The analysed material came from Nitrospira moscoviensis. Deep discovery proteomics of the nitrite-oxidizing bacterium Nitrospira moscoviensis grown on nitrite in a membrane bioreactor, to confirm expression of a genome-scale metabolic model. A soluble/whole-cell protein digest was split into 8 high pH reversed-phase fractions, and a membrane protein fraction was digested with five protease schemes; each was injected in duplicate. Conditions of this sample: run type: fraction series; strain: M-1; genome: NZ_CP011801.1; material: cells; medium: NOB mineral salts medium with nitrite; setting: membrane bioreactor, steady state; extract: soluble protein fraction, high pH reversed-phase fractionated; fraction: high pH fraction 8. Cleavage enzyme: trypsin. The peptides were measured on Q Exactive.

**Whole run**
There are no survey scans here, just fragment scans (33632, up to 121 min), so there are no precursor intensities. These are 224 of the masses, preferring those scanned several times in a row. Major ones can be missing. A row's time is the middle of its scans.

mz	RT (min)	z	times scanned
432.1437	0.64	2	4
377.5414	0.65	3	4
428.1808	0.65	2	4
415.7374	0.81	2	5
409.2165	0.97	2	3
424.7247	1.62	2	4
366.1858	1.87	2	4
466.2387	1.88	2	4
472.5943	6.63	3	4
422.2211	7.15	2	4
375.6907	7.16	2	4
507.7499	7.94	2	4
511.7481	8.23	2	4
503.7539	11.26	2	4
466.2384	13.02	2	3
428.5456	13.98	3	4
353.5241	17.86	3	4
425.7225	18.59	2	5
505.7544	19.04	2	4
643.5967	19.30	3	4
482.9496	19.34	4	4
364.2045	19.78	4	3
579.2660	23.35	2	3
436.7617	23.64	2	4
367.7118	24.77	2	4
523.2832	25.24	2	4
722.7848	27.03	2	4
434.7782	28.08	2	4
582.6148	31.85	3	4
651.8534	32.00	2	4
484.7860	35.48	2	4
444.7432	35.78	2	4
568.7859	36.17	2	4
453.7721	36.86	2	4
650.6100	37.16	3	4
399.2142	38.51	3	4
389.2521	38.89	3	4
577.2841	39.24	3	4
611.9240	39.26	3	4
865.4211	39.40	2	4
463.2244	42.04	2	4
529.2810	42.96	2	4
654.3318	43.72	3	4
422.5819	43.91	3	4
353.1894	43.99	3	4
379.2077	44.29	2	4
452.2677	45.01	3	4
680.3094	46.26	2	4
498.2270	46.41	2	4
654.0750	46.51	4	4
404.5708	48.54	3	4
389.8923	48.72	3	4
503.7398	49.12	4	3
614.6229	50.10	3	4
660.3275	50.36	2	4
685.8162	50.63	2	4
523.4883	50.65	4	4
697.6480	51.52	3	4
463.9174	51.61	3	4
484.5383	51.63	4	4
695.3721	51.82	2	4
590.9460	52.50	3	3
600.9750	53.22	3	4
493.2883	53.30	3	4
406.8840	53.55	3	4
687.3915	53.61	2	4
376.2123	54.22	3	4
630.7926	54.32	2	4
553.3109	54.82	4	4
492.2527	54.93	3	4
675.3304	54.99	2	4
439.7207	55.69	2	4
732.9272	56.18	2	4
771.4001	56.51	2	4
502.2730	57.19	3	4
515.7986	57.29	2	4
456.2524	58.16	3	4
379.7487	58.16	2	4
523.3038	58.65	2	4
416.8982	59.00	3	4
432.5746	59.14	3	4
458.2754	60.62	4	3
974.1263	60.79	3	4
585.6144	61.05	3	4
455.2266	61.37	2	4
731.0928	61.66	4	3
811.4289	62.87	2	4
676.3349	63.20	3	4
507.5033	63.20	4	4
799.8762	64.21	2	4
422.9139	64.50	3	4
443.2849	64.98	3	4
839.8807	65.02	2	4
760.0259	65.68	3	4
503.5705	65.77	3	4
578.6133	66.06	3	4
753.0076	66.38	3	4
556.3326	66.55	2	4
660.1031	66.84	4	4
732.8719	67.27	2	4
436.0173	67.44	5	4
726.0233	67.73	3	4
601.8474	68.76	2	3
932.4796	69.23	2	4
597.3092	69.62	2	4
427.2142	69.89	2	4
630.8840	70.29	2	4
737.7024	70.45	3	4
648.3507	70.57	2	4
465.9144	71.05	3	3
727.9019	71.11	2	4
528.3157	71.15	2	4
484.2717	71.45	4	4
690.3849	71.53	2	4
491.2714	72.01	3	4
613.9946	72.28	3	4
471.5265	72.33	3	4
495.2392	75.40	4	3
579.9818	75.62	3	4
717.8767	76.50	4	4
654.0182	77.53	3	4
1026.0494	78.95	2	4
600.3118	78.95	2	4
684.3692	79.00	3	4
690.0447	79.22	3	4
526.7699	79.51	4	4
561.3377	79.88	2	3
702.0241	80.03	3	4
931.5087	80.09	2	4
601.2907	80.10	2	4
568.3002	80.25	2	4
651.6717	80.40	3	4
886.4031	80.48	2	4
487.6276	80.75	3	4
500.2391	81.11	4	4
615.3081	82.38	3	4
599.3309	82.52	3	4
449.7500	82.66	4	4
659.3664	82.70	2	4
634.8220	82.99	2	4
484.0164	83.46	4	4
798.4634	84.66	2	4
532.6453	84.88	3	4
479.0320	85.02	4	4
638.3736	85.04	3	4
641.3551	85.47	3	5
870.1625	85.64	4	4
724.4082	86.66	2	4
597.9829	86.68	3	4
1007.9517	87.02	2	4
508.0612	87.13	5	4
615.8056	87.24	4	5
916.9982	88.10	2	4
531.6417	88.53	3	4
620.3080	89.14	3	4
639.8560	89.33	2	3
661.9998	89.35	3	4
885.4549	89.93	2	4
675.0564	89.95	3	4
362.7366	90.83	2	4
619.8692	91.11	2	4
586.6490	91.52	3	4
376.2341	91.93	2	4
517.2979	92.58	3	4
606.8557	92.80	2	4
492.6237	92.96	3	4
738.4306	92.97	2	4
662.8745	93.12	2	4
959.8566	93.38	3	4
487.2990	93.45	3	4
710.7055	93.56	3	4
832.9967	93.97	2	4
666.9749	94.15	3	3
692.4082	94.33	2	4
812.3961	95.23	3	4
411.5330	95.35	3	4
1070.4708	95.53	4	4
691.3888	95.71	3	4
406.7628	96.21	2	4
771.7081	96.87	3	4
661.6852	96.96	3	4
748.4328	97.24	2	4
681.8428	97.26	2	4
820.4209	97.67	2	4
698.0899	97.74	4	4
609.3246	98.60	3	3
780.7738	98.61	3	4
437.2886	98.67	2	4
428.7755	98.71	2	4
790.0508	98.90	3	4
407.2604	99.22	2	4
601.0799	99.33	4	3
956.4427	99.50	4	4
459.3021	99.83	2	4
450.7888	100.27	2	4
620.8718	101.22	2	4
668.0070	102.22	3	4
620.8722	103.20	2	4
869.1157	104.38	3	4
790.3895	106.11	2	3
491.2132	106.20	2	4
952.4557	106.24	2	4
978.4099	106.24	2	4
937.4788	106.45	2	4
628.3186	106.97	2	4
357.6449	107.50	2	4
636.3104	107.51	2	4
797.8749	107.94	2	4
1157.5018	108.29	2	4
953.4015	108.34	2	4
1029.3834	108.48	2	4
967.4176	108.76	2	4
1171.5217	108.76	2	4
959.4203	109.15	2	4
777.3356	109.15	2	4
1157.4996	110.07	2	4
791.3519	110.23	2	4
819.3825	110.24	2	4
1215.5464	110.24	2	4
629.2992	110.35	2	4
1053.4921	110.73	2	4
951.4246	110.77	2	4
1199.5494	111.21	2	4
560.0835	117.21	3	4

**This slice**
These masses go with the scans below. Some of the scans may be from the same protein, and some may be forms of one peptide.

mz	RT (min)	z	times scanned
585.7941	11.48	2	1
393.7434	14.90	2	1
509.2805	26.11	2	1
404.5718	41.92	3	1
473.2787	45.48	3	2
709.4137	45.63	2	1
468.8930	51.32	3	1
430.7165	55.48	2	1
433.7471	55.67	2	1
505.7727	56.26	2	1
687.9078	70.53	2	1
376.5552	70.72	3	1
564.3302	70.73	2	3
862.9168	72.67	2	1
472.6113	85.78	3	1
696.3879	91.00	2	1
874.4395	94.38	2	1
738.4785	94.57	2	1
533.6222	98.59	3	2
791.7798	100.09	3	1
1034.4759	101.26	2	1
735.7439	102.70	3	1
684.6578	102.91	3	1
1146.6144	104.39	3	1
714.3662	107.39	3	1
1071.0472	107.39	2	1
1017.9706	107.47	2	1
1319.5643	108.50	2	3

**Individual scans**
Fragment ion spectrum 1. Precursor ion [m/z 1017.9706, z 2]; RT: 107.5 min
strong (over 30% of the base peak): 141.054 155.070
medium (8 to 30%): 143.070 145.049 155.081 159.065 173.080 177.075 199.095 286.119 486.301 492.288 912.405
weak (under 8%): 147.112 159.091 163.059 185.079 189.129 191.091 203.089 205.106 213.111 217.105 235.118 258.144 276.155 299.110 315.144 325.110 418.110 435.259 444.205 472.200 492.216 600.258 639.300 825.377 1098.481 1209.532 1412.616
What each peak is: {"147.11": "y1", "276.16": "y2", "639.30": "y5", "825.38": "y6", "912.41": "y7", "1098.48": "y8", "1412.62": "y10", "435.26": "b4", "492.29": "b5", "258.14": "y2-H2O", "1209.53": "y9-NH3", "159.09": "Imm-W"}
What it could be:
* [Gln->pyro-Glu]-QILPGMWQWSWFSEEK (0.98)

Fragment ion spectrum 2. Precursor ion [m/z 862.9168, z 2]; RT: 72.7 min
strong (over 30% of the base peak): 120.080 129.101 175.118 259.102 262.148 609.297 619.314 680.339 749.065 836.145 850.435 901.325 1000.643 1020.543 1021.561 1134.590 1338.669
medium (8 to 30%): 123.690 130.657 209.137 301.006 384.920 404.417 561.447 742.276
What each peak is: {"175.12": "y1", "262.15": "y2", "609.30": "y5", "680.34": "y6", "850.44": "y8", "1020.54": "y10", "1134.59": "y11", "1338.67": "y13", "259.10": "b3", "120.08": "Imm-F"}
What it could be:
* SGNQGFNGIAVAAFESR (0.99)

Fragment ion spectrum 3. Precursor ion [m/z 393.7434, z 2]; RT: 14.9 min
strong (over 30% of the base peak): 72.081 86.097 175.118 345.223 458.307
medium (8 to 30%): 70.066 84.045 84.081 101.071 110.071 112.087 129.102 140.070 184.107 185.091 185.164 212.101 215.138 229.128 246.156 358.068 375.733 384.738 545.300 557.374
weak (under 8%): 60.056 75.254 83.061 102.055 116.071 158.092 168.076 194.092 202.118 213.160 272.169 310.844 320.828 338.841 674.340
What each peak is: {"175.12": "y1", "246.16": "y2", "345.22": "y3", "458.31": "y4", "557.37": "y5", "158.09": "y1-NH3", "229.13": "y2-NH3", "212.10": "b2-H2O", "101.07": "a1", "202.12": "a2", "384.74": "precursor-H2O^2", "185.16": "int(VI-CO)", "213.16": "int(VI)", "72.08": "Imm-V", "84.05": "Imm-Q-NH3", "86.10": "Imm-L/I", "112.09": "Imm-R-NH3"}
What it could be:
* QTVIVAR (0.99)

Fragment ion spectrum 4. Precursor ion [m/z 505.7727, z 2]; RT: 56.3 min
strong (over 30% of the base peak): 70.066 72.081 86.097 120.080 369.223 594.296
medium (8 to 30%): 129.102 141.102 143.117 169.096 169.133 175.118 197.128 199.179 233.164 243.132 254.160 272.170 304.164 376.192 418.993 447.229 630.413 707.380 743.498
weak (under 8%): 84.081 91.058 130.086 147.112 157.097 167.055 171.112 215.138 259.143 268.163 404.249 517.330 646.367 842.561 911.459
What each peak is: {"175.12": "y1", "376.19": "y4", "447.23": "y5", "594.30": "y6", "707.38": "y7", "157.10": "b2", "304.16": "b3", "129.10": "a2", "72.08": "Imm-V", "86.10": "Imm-L/I", "120.08": "Imm-F"}
What it could be:
* VGFLFAGSGR (0.99)
Looks chimeric with: APVLLLSVAK/2 at m/z 505.83, with y1 147.11, b2 169.10, b3 268.16, y4 404.25, y5 517.33, y6 630.41, y7 743.50, y8 842.56

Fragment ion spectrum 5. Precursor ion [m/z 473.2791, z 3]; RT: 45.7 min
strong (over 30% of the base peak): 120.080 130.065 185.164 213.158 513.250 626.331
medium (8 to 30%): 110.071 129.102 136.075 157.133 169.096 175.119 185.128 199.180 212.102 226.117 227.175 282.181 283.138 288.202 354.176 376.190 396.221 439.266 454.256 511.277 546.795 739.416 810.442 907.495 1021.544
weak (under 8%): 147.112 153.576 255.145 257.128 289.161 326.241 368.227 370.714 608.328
What each peak is: {"175.12": "y1", "289.16": "y3", "376.19": "y4", "513.25": "y5", "257.13": "y5^2", "626.33": "y6", "739.42": "y7", "810.44": "y8", "907.50": "y9", "454.26": "y9^2", "1021.54": "y11", "511.28": "y11^2", "546.80": "y12^2", "213.16": "b2", "326.24": "b3", "608.33": "y6-H2O", "185.16": "a2", "157.13": "int(LA-CO)", "169.10": "int(PA)", "185.13": "int(LA)", "199.18": "int(LL-CO)", "212.10": "int(GGP)", "226.12": "int(GPA)", "227.18": "int(LL)", "282.18": "int(PAI)", "283.14": "int(AGGP)", "110.07": "Imm-H"}
What it could be:
* VLLAGGPAIIHSGGR (0.99)

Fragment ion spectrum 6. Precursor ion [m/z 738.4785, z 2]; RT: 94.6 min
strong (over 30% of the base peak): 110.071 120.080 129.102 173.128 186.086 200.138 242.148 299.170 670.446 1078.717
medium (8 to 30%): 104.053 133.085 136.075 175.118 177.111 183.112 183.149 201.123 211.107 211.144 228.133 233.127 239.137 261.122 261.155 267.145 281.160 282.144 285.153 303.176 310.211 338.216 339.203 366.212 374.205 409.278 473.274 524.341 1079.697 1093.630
What each peak is: {"670.45": "y6", "1078.72": "y10", "186.09": "b2", "299.17": "b3", "129.10": "y1-H2O", "281.16": "b3-H2O", "282.14": "b3-NH3", "310.21": "int(LVP)", "409.28": "int(VPLV)", "524.34": "int(PLTLV)"}
What it could be:
* QGLVPLVVPLTLVK (0.90)

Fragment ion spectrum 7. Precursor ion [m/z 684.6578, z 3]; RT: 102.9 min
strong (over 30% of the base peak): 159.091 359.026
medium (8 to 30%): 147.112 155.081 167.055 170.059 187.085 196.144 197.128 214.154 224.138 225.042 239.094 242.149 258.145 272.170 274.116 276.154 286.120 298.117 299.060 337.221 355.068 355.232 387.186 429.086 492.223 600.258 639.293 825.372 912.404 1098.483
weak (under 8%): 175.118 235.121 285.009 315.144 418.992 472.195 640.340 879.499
Compared with scan 1, this peptide measures about 17.02 Da heavier. The peaks in common include that scan's y1, y2, y5, y6, y7 and y8.
What each peak is: {"147.11": "y1", "276.15": "y2", "492.22": "y4", "639.29": "y5", "825.37": "y6", "912.40": "y7", "1098.48": "y8", "242.15": "b2", "355.23": "b3", "640.34": "b6", "258.15": "y2-H2O", "387.19": "y3-H2O", "224.14": "b2-H2O", "337.22": "b3-H2O", "214.15": "a2", "155.08": "int(PG)", "274.12": "int(WS)", "286.12": "int(PGM)", "315.14": "int(WQ)", "472.20": "int(PGMW)", "600.26": "int(PGMWQ)", "159.09": "Imm-W"}
What it could be:
* QILPGMWQWSWFSEEK (0.99)

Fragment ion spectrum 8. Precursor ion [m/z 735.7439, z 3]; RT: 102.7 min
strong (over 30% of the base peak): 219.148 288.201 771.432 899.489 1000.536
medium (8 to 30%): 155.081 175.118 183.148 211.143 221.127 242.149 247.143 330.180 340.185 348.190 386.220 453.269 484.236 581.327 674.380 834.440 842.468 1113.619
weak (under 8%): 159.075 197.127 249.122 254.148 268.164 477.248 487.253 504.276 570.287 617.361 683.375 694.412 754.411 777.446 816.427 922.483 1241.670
What each peak is: -
What it could be: no confident match

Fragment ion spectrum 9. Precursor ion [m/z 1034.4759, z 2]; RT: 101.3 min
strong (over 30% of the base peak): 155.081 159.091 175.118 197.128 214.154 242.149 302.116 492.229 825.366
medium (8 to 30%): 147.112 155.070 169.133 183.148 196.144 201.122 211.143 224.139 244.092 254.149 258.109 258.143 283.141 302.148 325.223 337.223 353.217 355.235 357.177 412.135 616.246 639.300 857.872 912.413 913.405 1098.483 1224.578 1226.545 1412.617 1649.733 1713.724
Compared with scan 7, this peptide measures about 15.99 Da heavier. Recurring here: that scan's b2, b3, y1, y4, y5, y6, y7 and y8.
What each peak is: {"147.11": "y1", "492.23": "y4", "639.30": "y5", "825.37": "y6", "912.41": "y7", "1098.48": "y8", "1226.55": "y9", "1412.62": "y10", "1713.72": "y13", "242.15": "b2", "355.24": "b3", "258.14": "y2-H2O", "1649.73": "y13-CH4SO", "224.14": "b2-H2O", "337.22": "b3-H2O", "214.15": "a2", "155.08": "int(PG)", "183.15": "int(LP-CO)", "211.14": "int(LP)", "302.12": "int(PGM[Oxidation])", "159.09": "Imm-W"}
What it could be:
* QILPGM[Oxidation]WQWSWFSEEK (0.90)

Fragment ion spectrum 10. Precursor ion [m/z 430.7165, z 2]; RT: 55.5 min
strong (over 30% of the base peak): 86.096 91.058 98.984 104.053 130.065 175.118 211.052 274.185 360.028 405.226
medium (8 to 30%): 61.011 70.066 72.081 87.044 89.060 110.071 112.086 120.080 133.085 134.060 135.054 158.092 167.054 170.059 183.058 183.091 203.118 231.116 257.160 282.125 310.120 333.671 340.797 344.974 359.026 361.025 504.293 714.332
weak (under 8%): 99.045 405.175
What each peak is: -
What it could be: no confident match

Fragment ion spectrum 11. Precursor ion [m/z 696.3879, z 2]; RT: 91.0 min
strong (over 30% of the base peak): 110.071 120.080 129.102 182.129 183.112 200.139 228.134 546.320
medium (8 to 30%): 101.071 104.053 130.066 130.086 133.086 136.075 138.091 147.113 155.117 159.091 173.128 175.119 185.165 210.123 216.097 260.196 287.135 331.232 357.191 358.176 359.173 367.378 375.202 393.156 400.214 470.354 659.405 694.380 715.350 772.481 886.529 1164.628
What each peak is: {"147.11": "y1", "260.20": "y2", "331.23": "y3", "546.32": "y5", "659.41": "y6", "772.48": "y7", "886.53": "y8", "1164.63": "y10", "228.13": "b2", "375.20": "b3", "129.10": "y1-H2O", "130.09": "y1-NH3", "210.12": "b2-H2O", "357.19": "b3-H2O", "358.18": "b3-NH3", "715.35": "b6-H2O", "101.07": "a1", "200.14": "a2", "216.10": "int(TN)", "287.14": "int(TNA)", "359.17": "int(MNL)", "393.16": "int(FMN)", "400.21": "int(ITNA)", "104.05": "Imm-M", "120.08": "Imm-F"}
What it could be:
* QVFMNLITNALK (0.99)

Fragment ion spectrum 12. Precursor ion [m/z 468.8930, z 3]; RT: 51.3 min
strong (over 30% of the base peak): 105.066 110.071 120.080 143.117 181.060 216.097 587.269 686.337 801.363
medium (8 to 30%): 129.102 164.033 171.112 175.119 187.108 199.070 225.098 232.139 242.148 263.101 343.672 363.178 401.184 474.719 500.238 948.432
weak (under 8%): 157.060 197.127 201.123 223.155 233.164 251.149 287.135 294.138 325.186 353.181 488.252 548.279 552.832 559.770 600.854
What each peak is: {"175.12": "y1", "232.14": "y2", "363.18": "y3", "500.24": "y4", "587.27": "y5", "294.14": "y5^2", "686.34": "y6", "343.67": "y6^2", "801.36": "y7", "401.18": "y7^2", "948.43": "y8", "474.72": "y8^2", "559.77": "y10^2", "216.10": "b2", "287.14": "b3", "199.07": "b2-NH3", "143.12": "int(GL-CO)", "171.11": "int(GL)", "187.11": "int(VS)", "225.10": "int(SH)", "242.15": "int(AGL)", "263.10": "int(FD)", "110.07": "Imm-H", "120.08": "Imm-F"}
What it could be:
* SQAGLFDVSHMGR (0.99)

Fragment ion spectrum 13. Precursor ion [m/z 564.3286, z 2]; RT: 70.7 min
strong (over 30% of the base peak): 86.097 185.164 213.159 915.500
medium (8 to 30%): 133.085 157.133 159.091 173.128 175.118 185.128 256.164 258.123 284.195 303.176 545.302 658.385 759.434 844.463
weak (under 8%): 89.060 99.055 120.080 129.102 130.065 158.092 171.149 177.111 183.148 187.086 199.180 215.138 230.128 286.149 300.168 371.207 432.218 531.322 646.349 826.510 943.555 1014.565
What each peak is: {"175.12": "y1", "303.18": "y2", "432.22": "y3", "545.30": "y4", "658.39": "y5", "844.46": "y6", "915.50": "y7", "1014.57": "y8", "213.16": "b2", "284.20": "b3", "158.09": "y1-NH3", "286.15": "y2-NH3", "185.16": "a2", "230.13": "int(AW-CO)", "258.12": "int(AW)", "300.17": "int(WL)", "371.21": "int(AWL)", "86.10": "Imm-L/I", "159.09": "Imm-W"}
What it could be:
* IVAWLLEQR (0.99)

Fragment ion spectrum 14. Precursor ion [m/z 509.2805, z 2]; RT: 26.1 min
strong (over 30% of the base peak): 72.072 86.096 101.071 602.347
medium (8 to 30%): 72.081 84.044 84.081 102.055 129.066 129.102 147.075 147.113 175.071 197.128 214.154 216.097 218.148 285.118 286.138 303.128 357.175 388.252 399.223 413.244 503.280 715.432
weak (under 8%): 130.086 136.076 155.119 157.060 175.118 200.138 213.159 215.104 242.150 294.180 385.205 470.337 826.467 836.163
What each peak is: {"147.11": "y1", "218.15": "y2", "388.25": "y4", "503.28": "y5", "602.35": "y6", "715.43": "y7", "175.07": "b2", "303.13": "b3", "129.10": "y1-H2O", "130.09": "y1-NH3", "200.14": "y2-H2O", "826.47": "y8-NH3", "413.24": "y8-H2O^2", "157.06": "b2-H2O", "285.12": "b3-H2O", "147.08": "a2", "213.16": "int(IV)", "214.15": "int(QI-CO)", "215.10": "int(VD)", "216.10": "int(SQ)", "242.15": "int(QI)", "286.14": "int(VDA)", "357.18": "int(DAVA)", "385.21": "int(VDAV)", "399.22": "int(IVDA)", "72.08": "Imm-V", "84.04": "Imm-Q-NH3", "84.08": "Imm-K-NH3", "86.10": "Imm-L/I", "101.07": "Imm-Q"}
What it could be:
* SSQIVDAVAK (0.99)

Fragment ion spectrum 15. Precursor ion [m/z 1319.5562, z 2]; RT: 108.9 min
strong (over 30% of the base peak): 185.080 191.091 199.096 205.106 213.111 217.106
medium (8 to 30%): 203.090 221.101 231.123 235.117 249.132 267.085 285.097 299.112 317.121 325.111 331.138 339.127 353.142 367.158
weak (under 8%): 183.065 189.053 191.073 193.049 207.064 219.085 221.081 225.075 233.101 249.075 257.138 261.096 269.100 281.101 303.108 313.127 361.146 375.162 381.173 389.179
What each peak is: -
What it could be: no confident match

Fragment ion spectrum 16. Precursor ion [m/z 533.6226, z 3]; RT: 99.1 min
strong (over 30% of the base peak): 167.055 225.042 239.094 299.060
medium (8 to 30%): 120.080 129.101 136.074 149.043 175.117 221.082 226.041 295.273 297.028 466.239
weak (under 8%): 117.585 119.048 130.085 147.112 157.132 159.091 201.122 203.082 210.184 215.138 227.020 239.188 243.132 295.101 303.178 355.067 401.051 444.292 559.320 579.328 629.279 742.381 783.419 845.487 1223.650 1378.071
What each peak is: {"175.12": "y1", "303.18": "y3", "466.24": "y4", "579.33": "y5", "742.38": "y6", "243.13": "b2", "215.14": "a2", "136.07": "Imm-Y"}
What it could be:
* ELVQTLTAYLYGAR isolated at M+1 (0.90)

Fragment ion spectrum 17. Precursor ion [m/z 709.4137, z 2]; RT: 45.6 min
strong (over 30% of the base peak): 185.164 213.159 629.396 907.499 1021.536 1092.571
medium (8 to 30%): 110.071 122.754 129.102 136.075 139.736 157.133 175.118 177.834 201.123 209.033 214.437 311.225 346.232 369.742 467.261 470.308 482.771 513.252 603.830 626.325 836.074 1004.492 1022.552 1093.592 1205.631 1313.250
Same neutral mass as scan 5, in a different charge state and at about the same time. Recurring here: scan 5's b2, y1, y5, y6, y9 and y11.
What each peak is: {"175.12": "y1", "513.25": "y5", "626.33": "y6", "907.50": "y9", "482.77": "y10^2", "1021.54": "y11", "1092.57": "y12", "213.16": "b2", "185.16": "a2", "110.07": "Imm-H"}
What it could be:
* VLLAGGPAIIHSGGR (0.99)

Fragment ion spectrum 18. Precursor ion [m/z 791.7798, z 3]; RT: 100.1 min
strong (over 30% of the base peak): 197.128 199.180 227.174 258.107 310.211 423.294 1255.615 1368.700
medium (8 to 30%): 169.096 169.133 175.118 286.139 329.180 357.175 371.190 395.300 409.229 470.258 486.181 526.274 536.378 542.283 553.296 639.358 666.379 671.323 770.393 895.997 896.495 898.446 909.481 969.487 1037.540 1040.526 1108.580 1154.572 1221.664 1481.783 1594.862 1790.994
What each peak is: {"175.12": "y1", "542.28": "y4", "671.32": "y5", "770.39": "y6", "898.45": "y7", "969.49": "y8", "1040.53": "y9", "1154.57": "y10", "1255.62": "y11", "1368.70": "y12", "1481.78": "y13", "1594.86": "y14", "1790.99": "y16", "896.00": "y16^2", "227.17": "b2", "199.18": "a2", "169.13": "int(VP-CO)", "197.13": "int(VP)", "258.11": "int(AGE)", "286.14": "int(GEV)", "310.21": "int(PVL)", "329.18": "int(ITN)", "357.18": "int(QVE)", "371.19": "int(IAGE)", "423.29": "int(PVLL)", "536.38": "int(PVLLI)", "896.50": "y16^2 M+1"}
What it could be:
* IIAGEVPVLLITNAAQVEHVMR (0.99)
Looks chimeric with: FAHGIIPESGDPAVPALEAAIAQTAQSLPHR/4 at m/z 791.91, with y3 409.23, b5 526.27, b6 639.36, y8 909.48, y9 1037.54, y10 1108.58, y11 1221.66

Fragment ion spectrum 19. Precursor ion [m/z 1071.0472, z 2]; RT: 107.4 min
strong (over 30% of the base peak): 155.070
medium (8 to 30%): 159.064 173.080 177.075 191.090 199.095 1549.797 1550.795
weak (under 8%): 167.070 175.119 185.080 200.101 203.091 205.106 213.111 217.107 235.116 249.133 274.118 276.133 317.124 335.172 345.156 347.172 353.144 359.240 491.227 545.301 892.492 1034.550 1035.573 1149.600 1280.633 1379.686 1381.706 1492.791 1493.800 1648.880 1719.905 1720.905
What each peak is: {"175.12": "y1", "359.24": "y3", "545.30": "y5", "892.49": "y8", "1034.55": "y10", "1149.60": "y11", "1280.63": "y12", "1379.69": "y13", "1492.79": "y14", "1549.80": "y15", "1648.88": "y16", "1719.91": "y17", "491.23": "b5", "274.12": "b3-H2O", "1493.80": "y14 M+1", "1550.80": "y15 M+1", "1720.91": "y17 M+1"}
What it could be:
* GSFQAVGLVMDAASFLGELAR isolated at M+2 (0.99)

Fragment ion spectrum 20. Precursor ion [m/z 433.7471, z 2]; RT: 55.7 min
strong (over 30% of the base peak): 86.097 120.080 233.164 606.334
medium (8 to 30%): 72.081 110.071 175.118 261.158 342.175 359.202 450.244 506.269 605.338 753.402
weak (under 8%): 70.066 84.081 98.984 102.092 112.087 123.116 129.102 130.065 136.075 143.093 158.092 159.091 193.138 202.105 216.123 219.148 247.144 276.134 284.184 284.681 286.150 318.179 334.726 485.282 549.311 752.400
What each peak is: {"175.12": "y1", "450.24": "y3", "549.31": "y4", "606.33": "y5", "753.40": "y6", "261.16": "b2", "318.18": "b3", "158.09": "y1-NH3", "286.15": "y2-NH3", "233.16": "a2", "219.15": "int(VF-CO)", "247.14": "int(VF)", "276.13": "int(FQ)", "72.08": "Imm-V", "86.10": "Imm-L/I", "112.09": "Imm-R-NH3", "120.08": "Imm-F"}
What it could be:
* LFGVFQR (0.99)

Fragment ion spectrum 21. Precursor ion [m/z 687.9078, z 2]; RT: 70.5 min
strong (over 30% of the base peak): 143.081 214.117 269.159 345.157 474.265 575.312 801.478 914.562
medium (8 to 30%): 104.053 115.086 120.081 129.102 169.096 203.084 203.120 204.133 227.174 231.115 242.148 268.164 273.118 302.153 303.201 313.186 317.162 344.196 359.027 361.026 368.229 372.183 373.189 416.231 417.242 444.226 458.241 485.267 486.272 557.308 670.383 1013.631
What each peak is: -
What it could be: no reliable match

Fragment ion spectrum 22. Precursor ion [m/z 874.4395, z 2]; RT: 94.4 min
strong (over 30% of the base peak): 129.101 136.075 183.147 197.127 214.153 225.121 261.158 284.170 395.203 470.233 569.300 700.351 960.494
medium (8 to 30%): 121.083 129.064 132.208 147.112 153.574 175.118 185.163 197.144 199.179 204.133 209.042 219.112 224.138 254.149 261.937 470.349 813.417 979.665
What each peak is: {"147.11": "y1", "284.17": "y2", "470.23": "y4", "569.30": "y5", "813.42": "y7", "960.49": "y8", "129.10": "y1-H2O", "395.20": "y3-H2O", "224.14": "b2-H2O", "225.12": "b2-NH3", "214.15": "a2", "261.16": "int(LF)"}
What it could be:
* QLDFNGLFLMVGEHK (0.99)

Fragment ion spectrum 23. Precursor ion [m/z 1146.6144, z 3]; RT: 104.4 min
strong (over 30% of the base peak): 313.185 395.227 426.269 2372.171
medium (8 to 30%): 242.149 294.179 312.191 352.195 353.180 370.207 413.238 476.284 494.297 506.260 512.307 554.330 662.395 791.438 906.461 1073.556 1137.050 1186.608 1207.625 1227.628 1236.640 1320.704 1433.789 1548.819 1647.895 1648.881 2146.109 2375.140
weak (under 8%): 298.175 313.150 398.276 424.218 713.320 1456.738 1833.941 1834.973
What each peak is: {"662.40": "y5", "791.44": "y6", "906.46": "y7", "1207.63": "y10", "1320.70": "y11", "1433.79": "y12", "1548.82": "y13", "1647.90": "y14", "2146.11": "y18", "1073.56": "y18^2", "1186.61": "y20^2", "313.19": "b3", "426.27": "b4", "554.33": "b5", "1227.63": "y21-NH3^2", "398.28": "a4", "242.15": "int(LQ)", "294.18": "int(PTL-H2O)", "298.18": "int(TVP)", "312.19": "int(PTL)", "313.15": "int(PNT)", "370.21": "int(QLQ)", "413.24": "int(PTLT)", "512.31": "int(PTLTV)", "713.32": "int(PNTWVD)"}
What it could be:
* ALQLQPTLTVPEPNTWVDLISTLDEYRPVK isolated at M+1 (0.90)

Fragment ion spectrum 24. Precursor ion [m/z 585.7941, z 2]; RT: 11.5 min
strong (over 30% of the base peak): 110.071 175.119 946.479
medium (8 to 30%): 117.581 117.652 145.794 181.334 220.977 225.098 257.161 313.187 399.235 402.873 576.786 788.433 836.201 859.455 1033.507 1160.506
What each peak is: {"175.12": "y1", "788.43": "y8", "859.46": "y9", "946.48": "y10", "1033.51": "y11", "225.10": "b2", "576.79": "precursor-H2O^2", "110.07": "Imm-H"}
What it could be:
* HSSAGAAETLAR (0.90)

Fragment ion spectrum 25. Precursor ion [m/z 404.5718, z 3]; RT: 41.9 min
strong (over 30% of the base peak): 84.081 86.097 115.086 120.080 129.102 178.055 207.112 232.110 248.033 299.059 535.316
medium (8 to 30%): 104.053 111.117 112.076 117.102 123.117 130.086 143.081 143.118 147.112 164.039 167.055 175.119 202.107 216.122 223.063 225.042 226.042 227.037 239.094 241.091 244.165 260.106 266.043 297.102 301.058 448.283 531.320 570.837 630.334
What each peak is: {"175.12": "y1", "630.33": "y5", "535.32": "y9^2", "570.84": "y10^2", "143.08": "b2", "115.09": "a2", "86.10": "Imm-L/I", "104.05": "Imm-M"}
What it could be:
* AAGLLRPLNMR (0.55)

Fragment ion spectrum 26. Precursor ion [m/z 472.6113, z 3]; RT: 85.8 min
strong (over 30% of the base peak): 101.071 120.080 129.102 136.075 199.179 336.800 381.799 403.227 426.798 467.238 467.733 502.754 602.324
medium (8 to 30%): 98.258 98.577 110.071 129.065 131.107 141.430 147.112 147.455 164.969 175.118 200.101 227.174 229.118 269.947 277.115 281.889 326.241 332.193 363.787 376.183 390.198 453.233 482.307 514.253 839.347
What each peak is: {"147.11": "y1", "332.19": "y3", "403.23": "y4", "602.32": "y6", "227.17": "b2", "326.24": "b3", "129.10": "y1-H2O", "514.25": "y5-NH3", "199.18": "a2", "376.18": "int(VEF)", "390.20": "int(EFL)", "101.07": "Imm-Q", "120.08": "Imm-F"}
What it could be:
* LLVEFLVAQAGQK (0.99)

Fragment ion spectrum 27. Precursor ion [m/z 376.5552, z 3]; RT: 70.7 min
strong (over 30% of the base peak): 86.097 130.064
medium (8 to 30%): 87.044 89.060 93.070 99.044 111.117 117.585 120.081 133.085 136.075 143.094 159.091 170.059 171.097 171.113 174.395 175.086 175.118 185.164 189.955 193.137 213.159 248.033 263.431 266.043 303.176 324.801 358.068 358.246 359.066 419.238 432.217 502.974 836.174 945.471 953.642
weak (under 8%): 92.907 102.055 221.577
Same neutral mass as scan 13, in a different charge state and at about the same time. The peaks in common include scan 13's b2, y1, y2 and y3.
What each peak is: {"175.12": "y1", "303.18": "y2", "432.22": "y3", "213.16": "b2", "185.16": "a2", "86.10": "Imm-L/I", "102.06": "Imm-E", "159.09": "Imm-W"}
What it could be:
* IVAWLLEQR (0.95)

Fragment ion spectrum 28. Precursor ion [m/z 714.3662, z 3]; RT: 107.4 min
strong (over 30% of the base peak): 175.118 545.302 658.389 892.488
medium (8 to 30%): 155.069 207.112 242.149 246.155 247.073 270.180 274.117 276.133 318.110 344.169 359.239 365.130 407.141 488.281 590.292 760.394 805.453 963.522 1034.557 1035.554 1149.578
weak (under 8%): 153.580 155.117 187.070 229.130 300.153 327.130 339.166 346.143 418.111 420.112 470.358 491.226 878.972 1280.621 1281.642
What each peak is: {"175.12": "y1", "246.16": "y2", "359.24": "y3", "488.28": "y4", "545.30": "y5", "658.39": "y6", "805.45": "y7", "892.49": "y8", "963.52": "y9", "1034.56": "y10", "1149.58": "y11", "1280.62": "y12", "491.23": "b5", "590.29": "b6", "760.39": "b8", "229.13": "y2-NH3", "274.12": "b3-H2O", "187.07": "int(DA)", "247.07": "int(MD)", "270.18": "int(VGL)", "276.13": "int(FQ)", "300.15": "int(LGE)", "318.11": "int(MDA)", "346.14": "int(VMD)", "1035.55": "y10 M+1"}
What it could be:
* GSFQAVGLVMDAASFLGELAR isolated at M+2 (0.99)

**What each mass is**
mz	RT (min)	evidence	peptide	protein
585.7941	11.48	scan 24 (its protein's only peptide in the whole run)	HSSAGAAETLAR	pyrB (rests on one peptide)
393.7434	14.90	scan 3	QTVIVAR	Putative Uroporphyrinogen III synthase HemD (A0A0K2GJX4)
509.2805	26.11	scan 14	SSQIVDAVAK	ABC transporter, periplasmic binding component, putative Fe3+ transport system (A0A0K2G903)
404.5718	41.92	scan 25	AAGLLRPLNMR (uncertain)	ABC transporter, periplasmic binding component, putative Fe3+ transport system (A0A0K2G903), if the peptide is right
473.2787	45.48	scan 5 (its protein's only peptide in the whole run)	VLLAGGPAIIHSGGR	ornithine cyclodeaminase (A0A0K2G8K6) (rests on one peptide)
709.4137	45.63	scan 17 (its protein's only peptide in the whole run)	VLLAGGPAIIHSGGR	ornithine cyclodeaminase (A0A0K2G8K6) (rests on one peptide)
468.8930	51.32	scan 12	SQAGLFDVSHMGR	gcvT
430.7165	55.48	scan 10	unknown	-
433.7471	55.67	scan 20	LFGVFQR	histidine kinase (A0A0K2G6N8)
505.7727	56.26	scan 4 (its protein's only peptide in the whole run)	VGFLFAGSGR	Right handed beta helix domain-containing protein (A0A0K2G8Y9) (rests on one peptide)
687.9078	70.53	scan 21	unknown	-
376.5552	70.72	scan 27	IVAWLLEQR	gcvT
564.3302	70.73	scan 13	IVAWLLEQR	gcvT
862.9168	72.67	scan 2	SGNQGFNGIAVAAFESR	Putative Uroporphyrinogen III synthase HemD (A0A0K2GJX4)
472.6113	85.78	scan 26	LLVEFLVAQAGQK	ABC transporter, periplasmic binding component, putative Fe3+ transport system (A0A0K2G903)
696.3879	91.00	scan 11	QVFMNLITNALK	histidine kinase (A0A0K2G6N8)
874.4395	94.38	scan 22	QLDFNGLFLMVGEHK	Metallo-beta-lactamase domain-containing protein (A0A0K2GAX6)
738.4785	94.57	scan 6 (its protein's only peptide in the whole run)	QGLVPLVVPLTLVK	DUF1722 domain-containing protein (A0A0K2G6M9) (rests on one peptide)
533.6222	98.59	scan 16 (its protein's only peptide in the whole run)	ELVQTLTAYLYGAR isolated at M+1	thiI (rests on one peptide)
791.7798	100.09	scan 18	IIAGEVPVLLITNAAQVEHVMR	Putative Uroporphyrinogen III synthase HemD (A0A0K2GJX4)
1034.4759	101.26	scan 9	QILPGM[Oxidation]WQWSWFSEEK	Metallo-beta-lactamase domain-containing protein (A0A0K2GAX6)
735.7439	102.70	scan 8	unknown	-
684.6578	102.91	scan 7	QILPGMWQWSWFSEEK	Metallo-beta-lactamase domain-containing protein (A0A0K2GAX6)
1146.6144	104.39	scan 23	ALQLQPTLTVPEPNTWVDLISTLDEYRPVK isolated at M+1	Putative Uroporphyrinogen III synthase HemD (A0A0K2GJX4)
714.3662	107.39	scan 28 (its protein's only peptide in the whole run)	GSFQAVGLVMDAASFLGELAR isolated at M+2	ornithine cyclodeaminase (A0A0K2G8K6) (rests on one peptide)
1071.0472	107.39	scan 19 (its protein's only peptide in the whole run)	GSFQAVGLVMDAASFLGELAR isolated at M+2	ornithine cyclodeaminase (A0A0K2G8K6) (rests on one peptide)
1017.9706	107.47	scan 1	[Gln->pyro-Glu]-QILPGMWQWSWFSEEK	Metallo-beta-lactamase domain-containing protein (A0A0K2GAX6)
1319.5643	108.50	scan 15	unknown	-

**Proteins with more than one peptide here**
- Scans 1, 7, 9 and 22: 2 peptides of Metallo-beta-lactamase domain-containing protein (NITMOv2_1319, A0A0K2GAX6). These scans cover residues 3-33 of its 198 residues.
- Scans 2, 3, 18 and 23: 4 peptides of Putative Uroporphyrinogen III synthase HemD (NITMOv2_4528, A0A0K2GJX4). These scans cover residues 2-18, 96-102, 112-141 and 192-213 of its 279 residues.
- Scans 5, 17, 19 and 28: 2 peptides of ornithine cyclodeaminase (NITMOv2_0476, A0A0K2G8K6). These scans cover residues 210-224 and 388-408 of its 414 residues.
- Scans 11 and 20: 2 peptides of histidine kinase (NITMOv2_0155, A0A0K2G6N8). These scans cover residues 386-397 and 438-444 of its 495 residues.
- Scans 12, 13 and 27: 2 peptides of Aminomethyltransferase (gcvT, A0A0K2G6S5). These scans cover residues 41-53 and 119-127 of its 367 residues.
- Scans 14 and 26: 2 peptides of ABC transporter, periplasmic binding component, putative Fe3+ transport system (NITMOv2_0915, A0A0K2G903). These scans cover residues 214-223 and 283-295 of its 349 residues. Scan 25 may belong here too.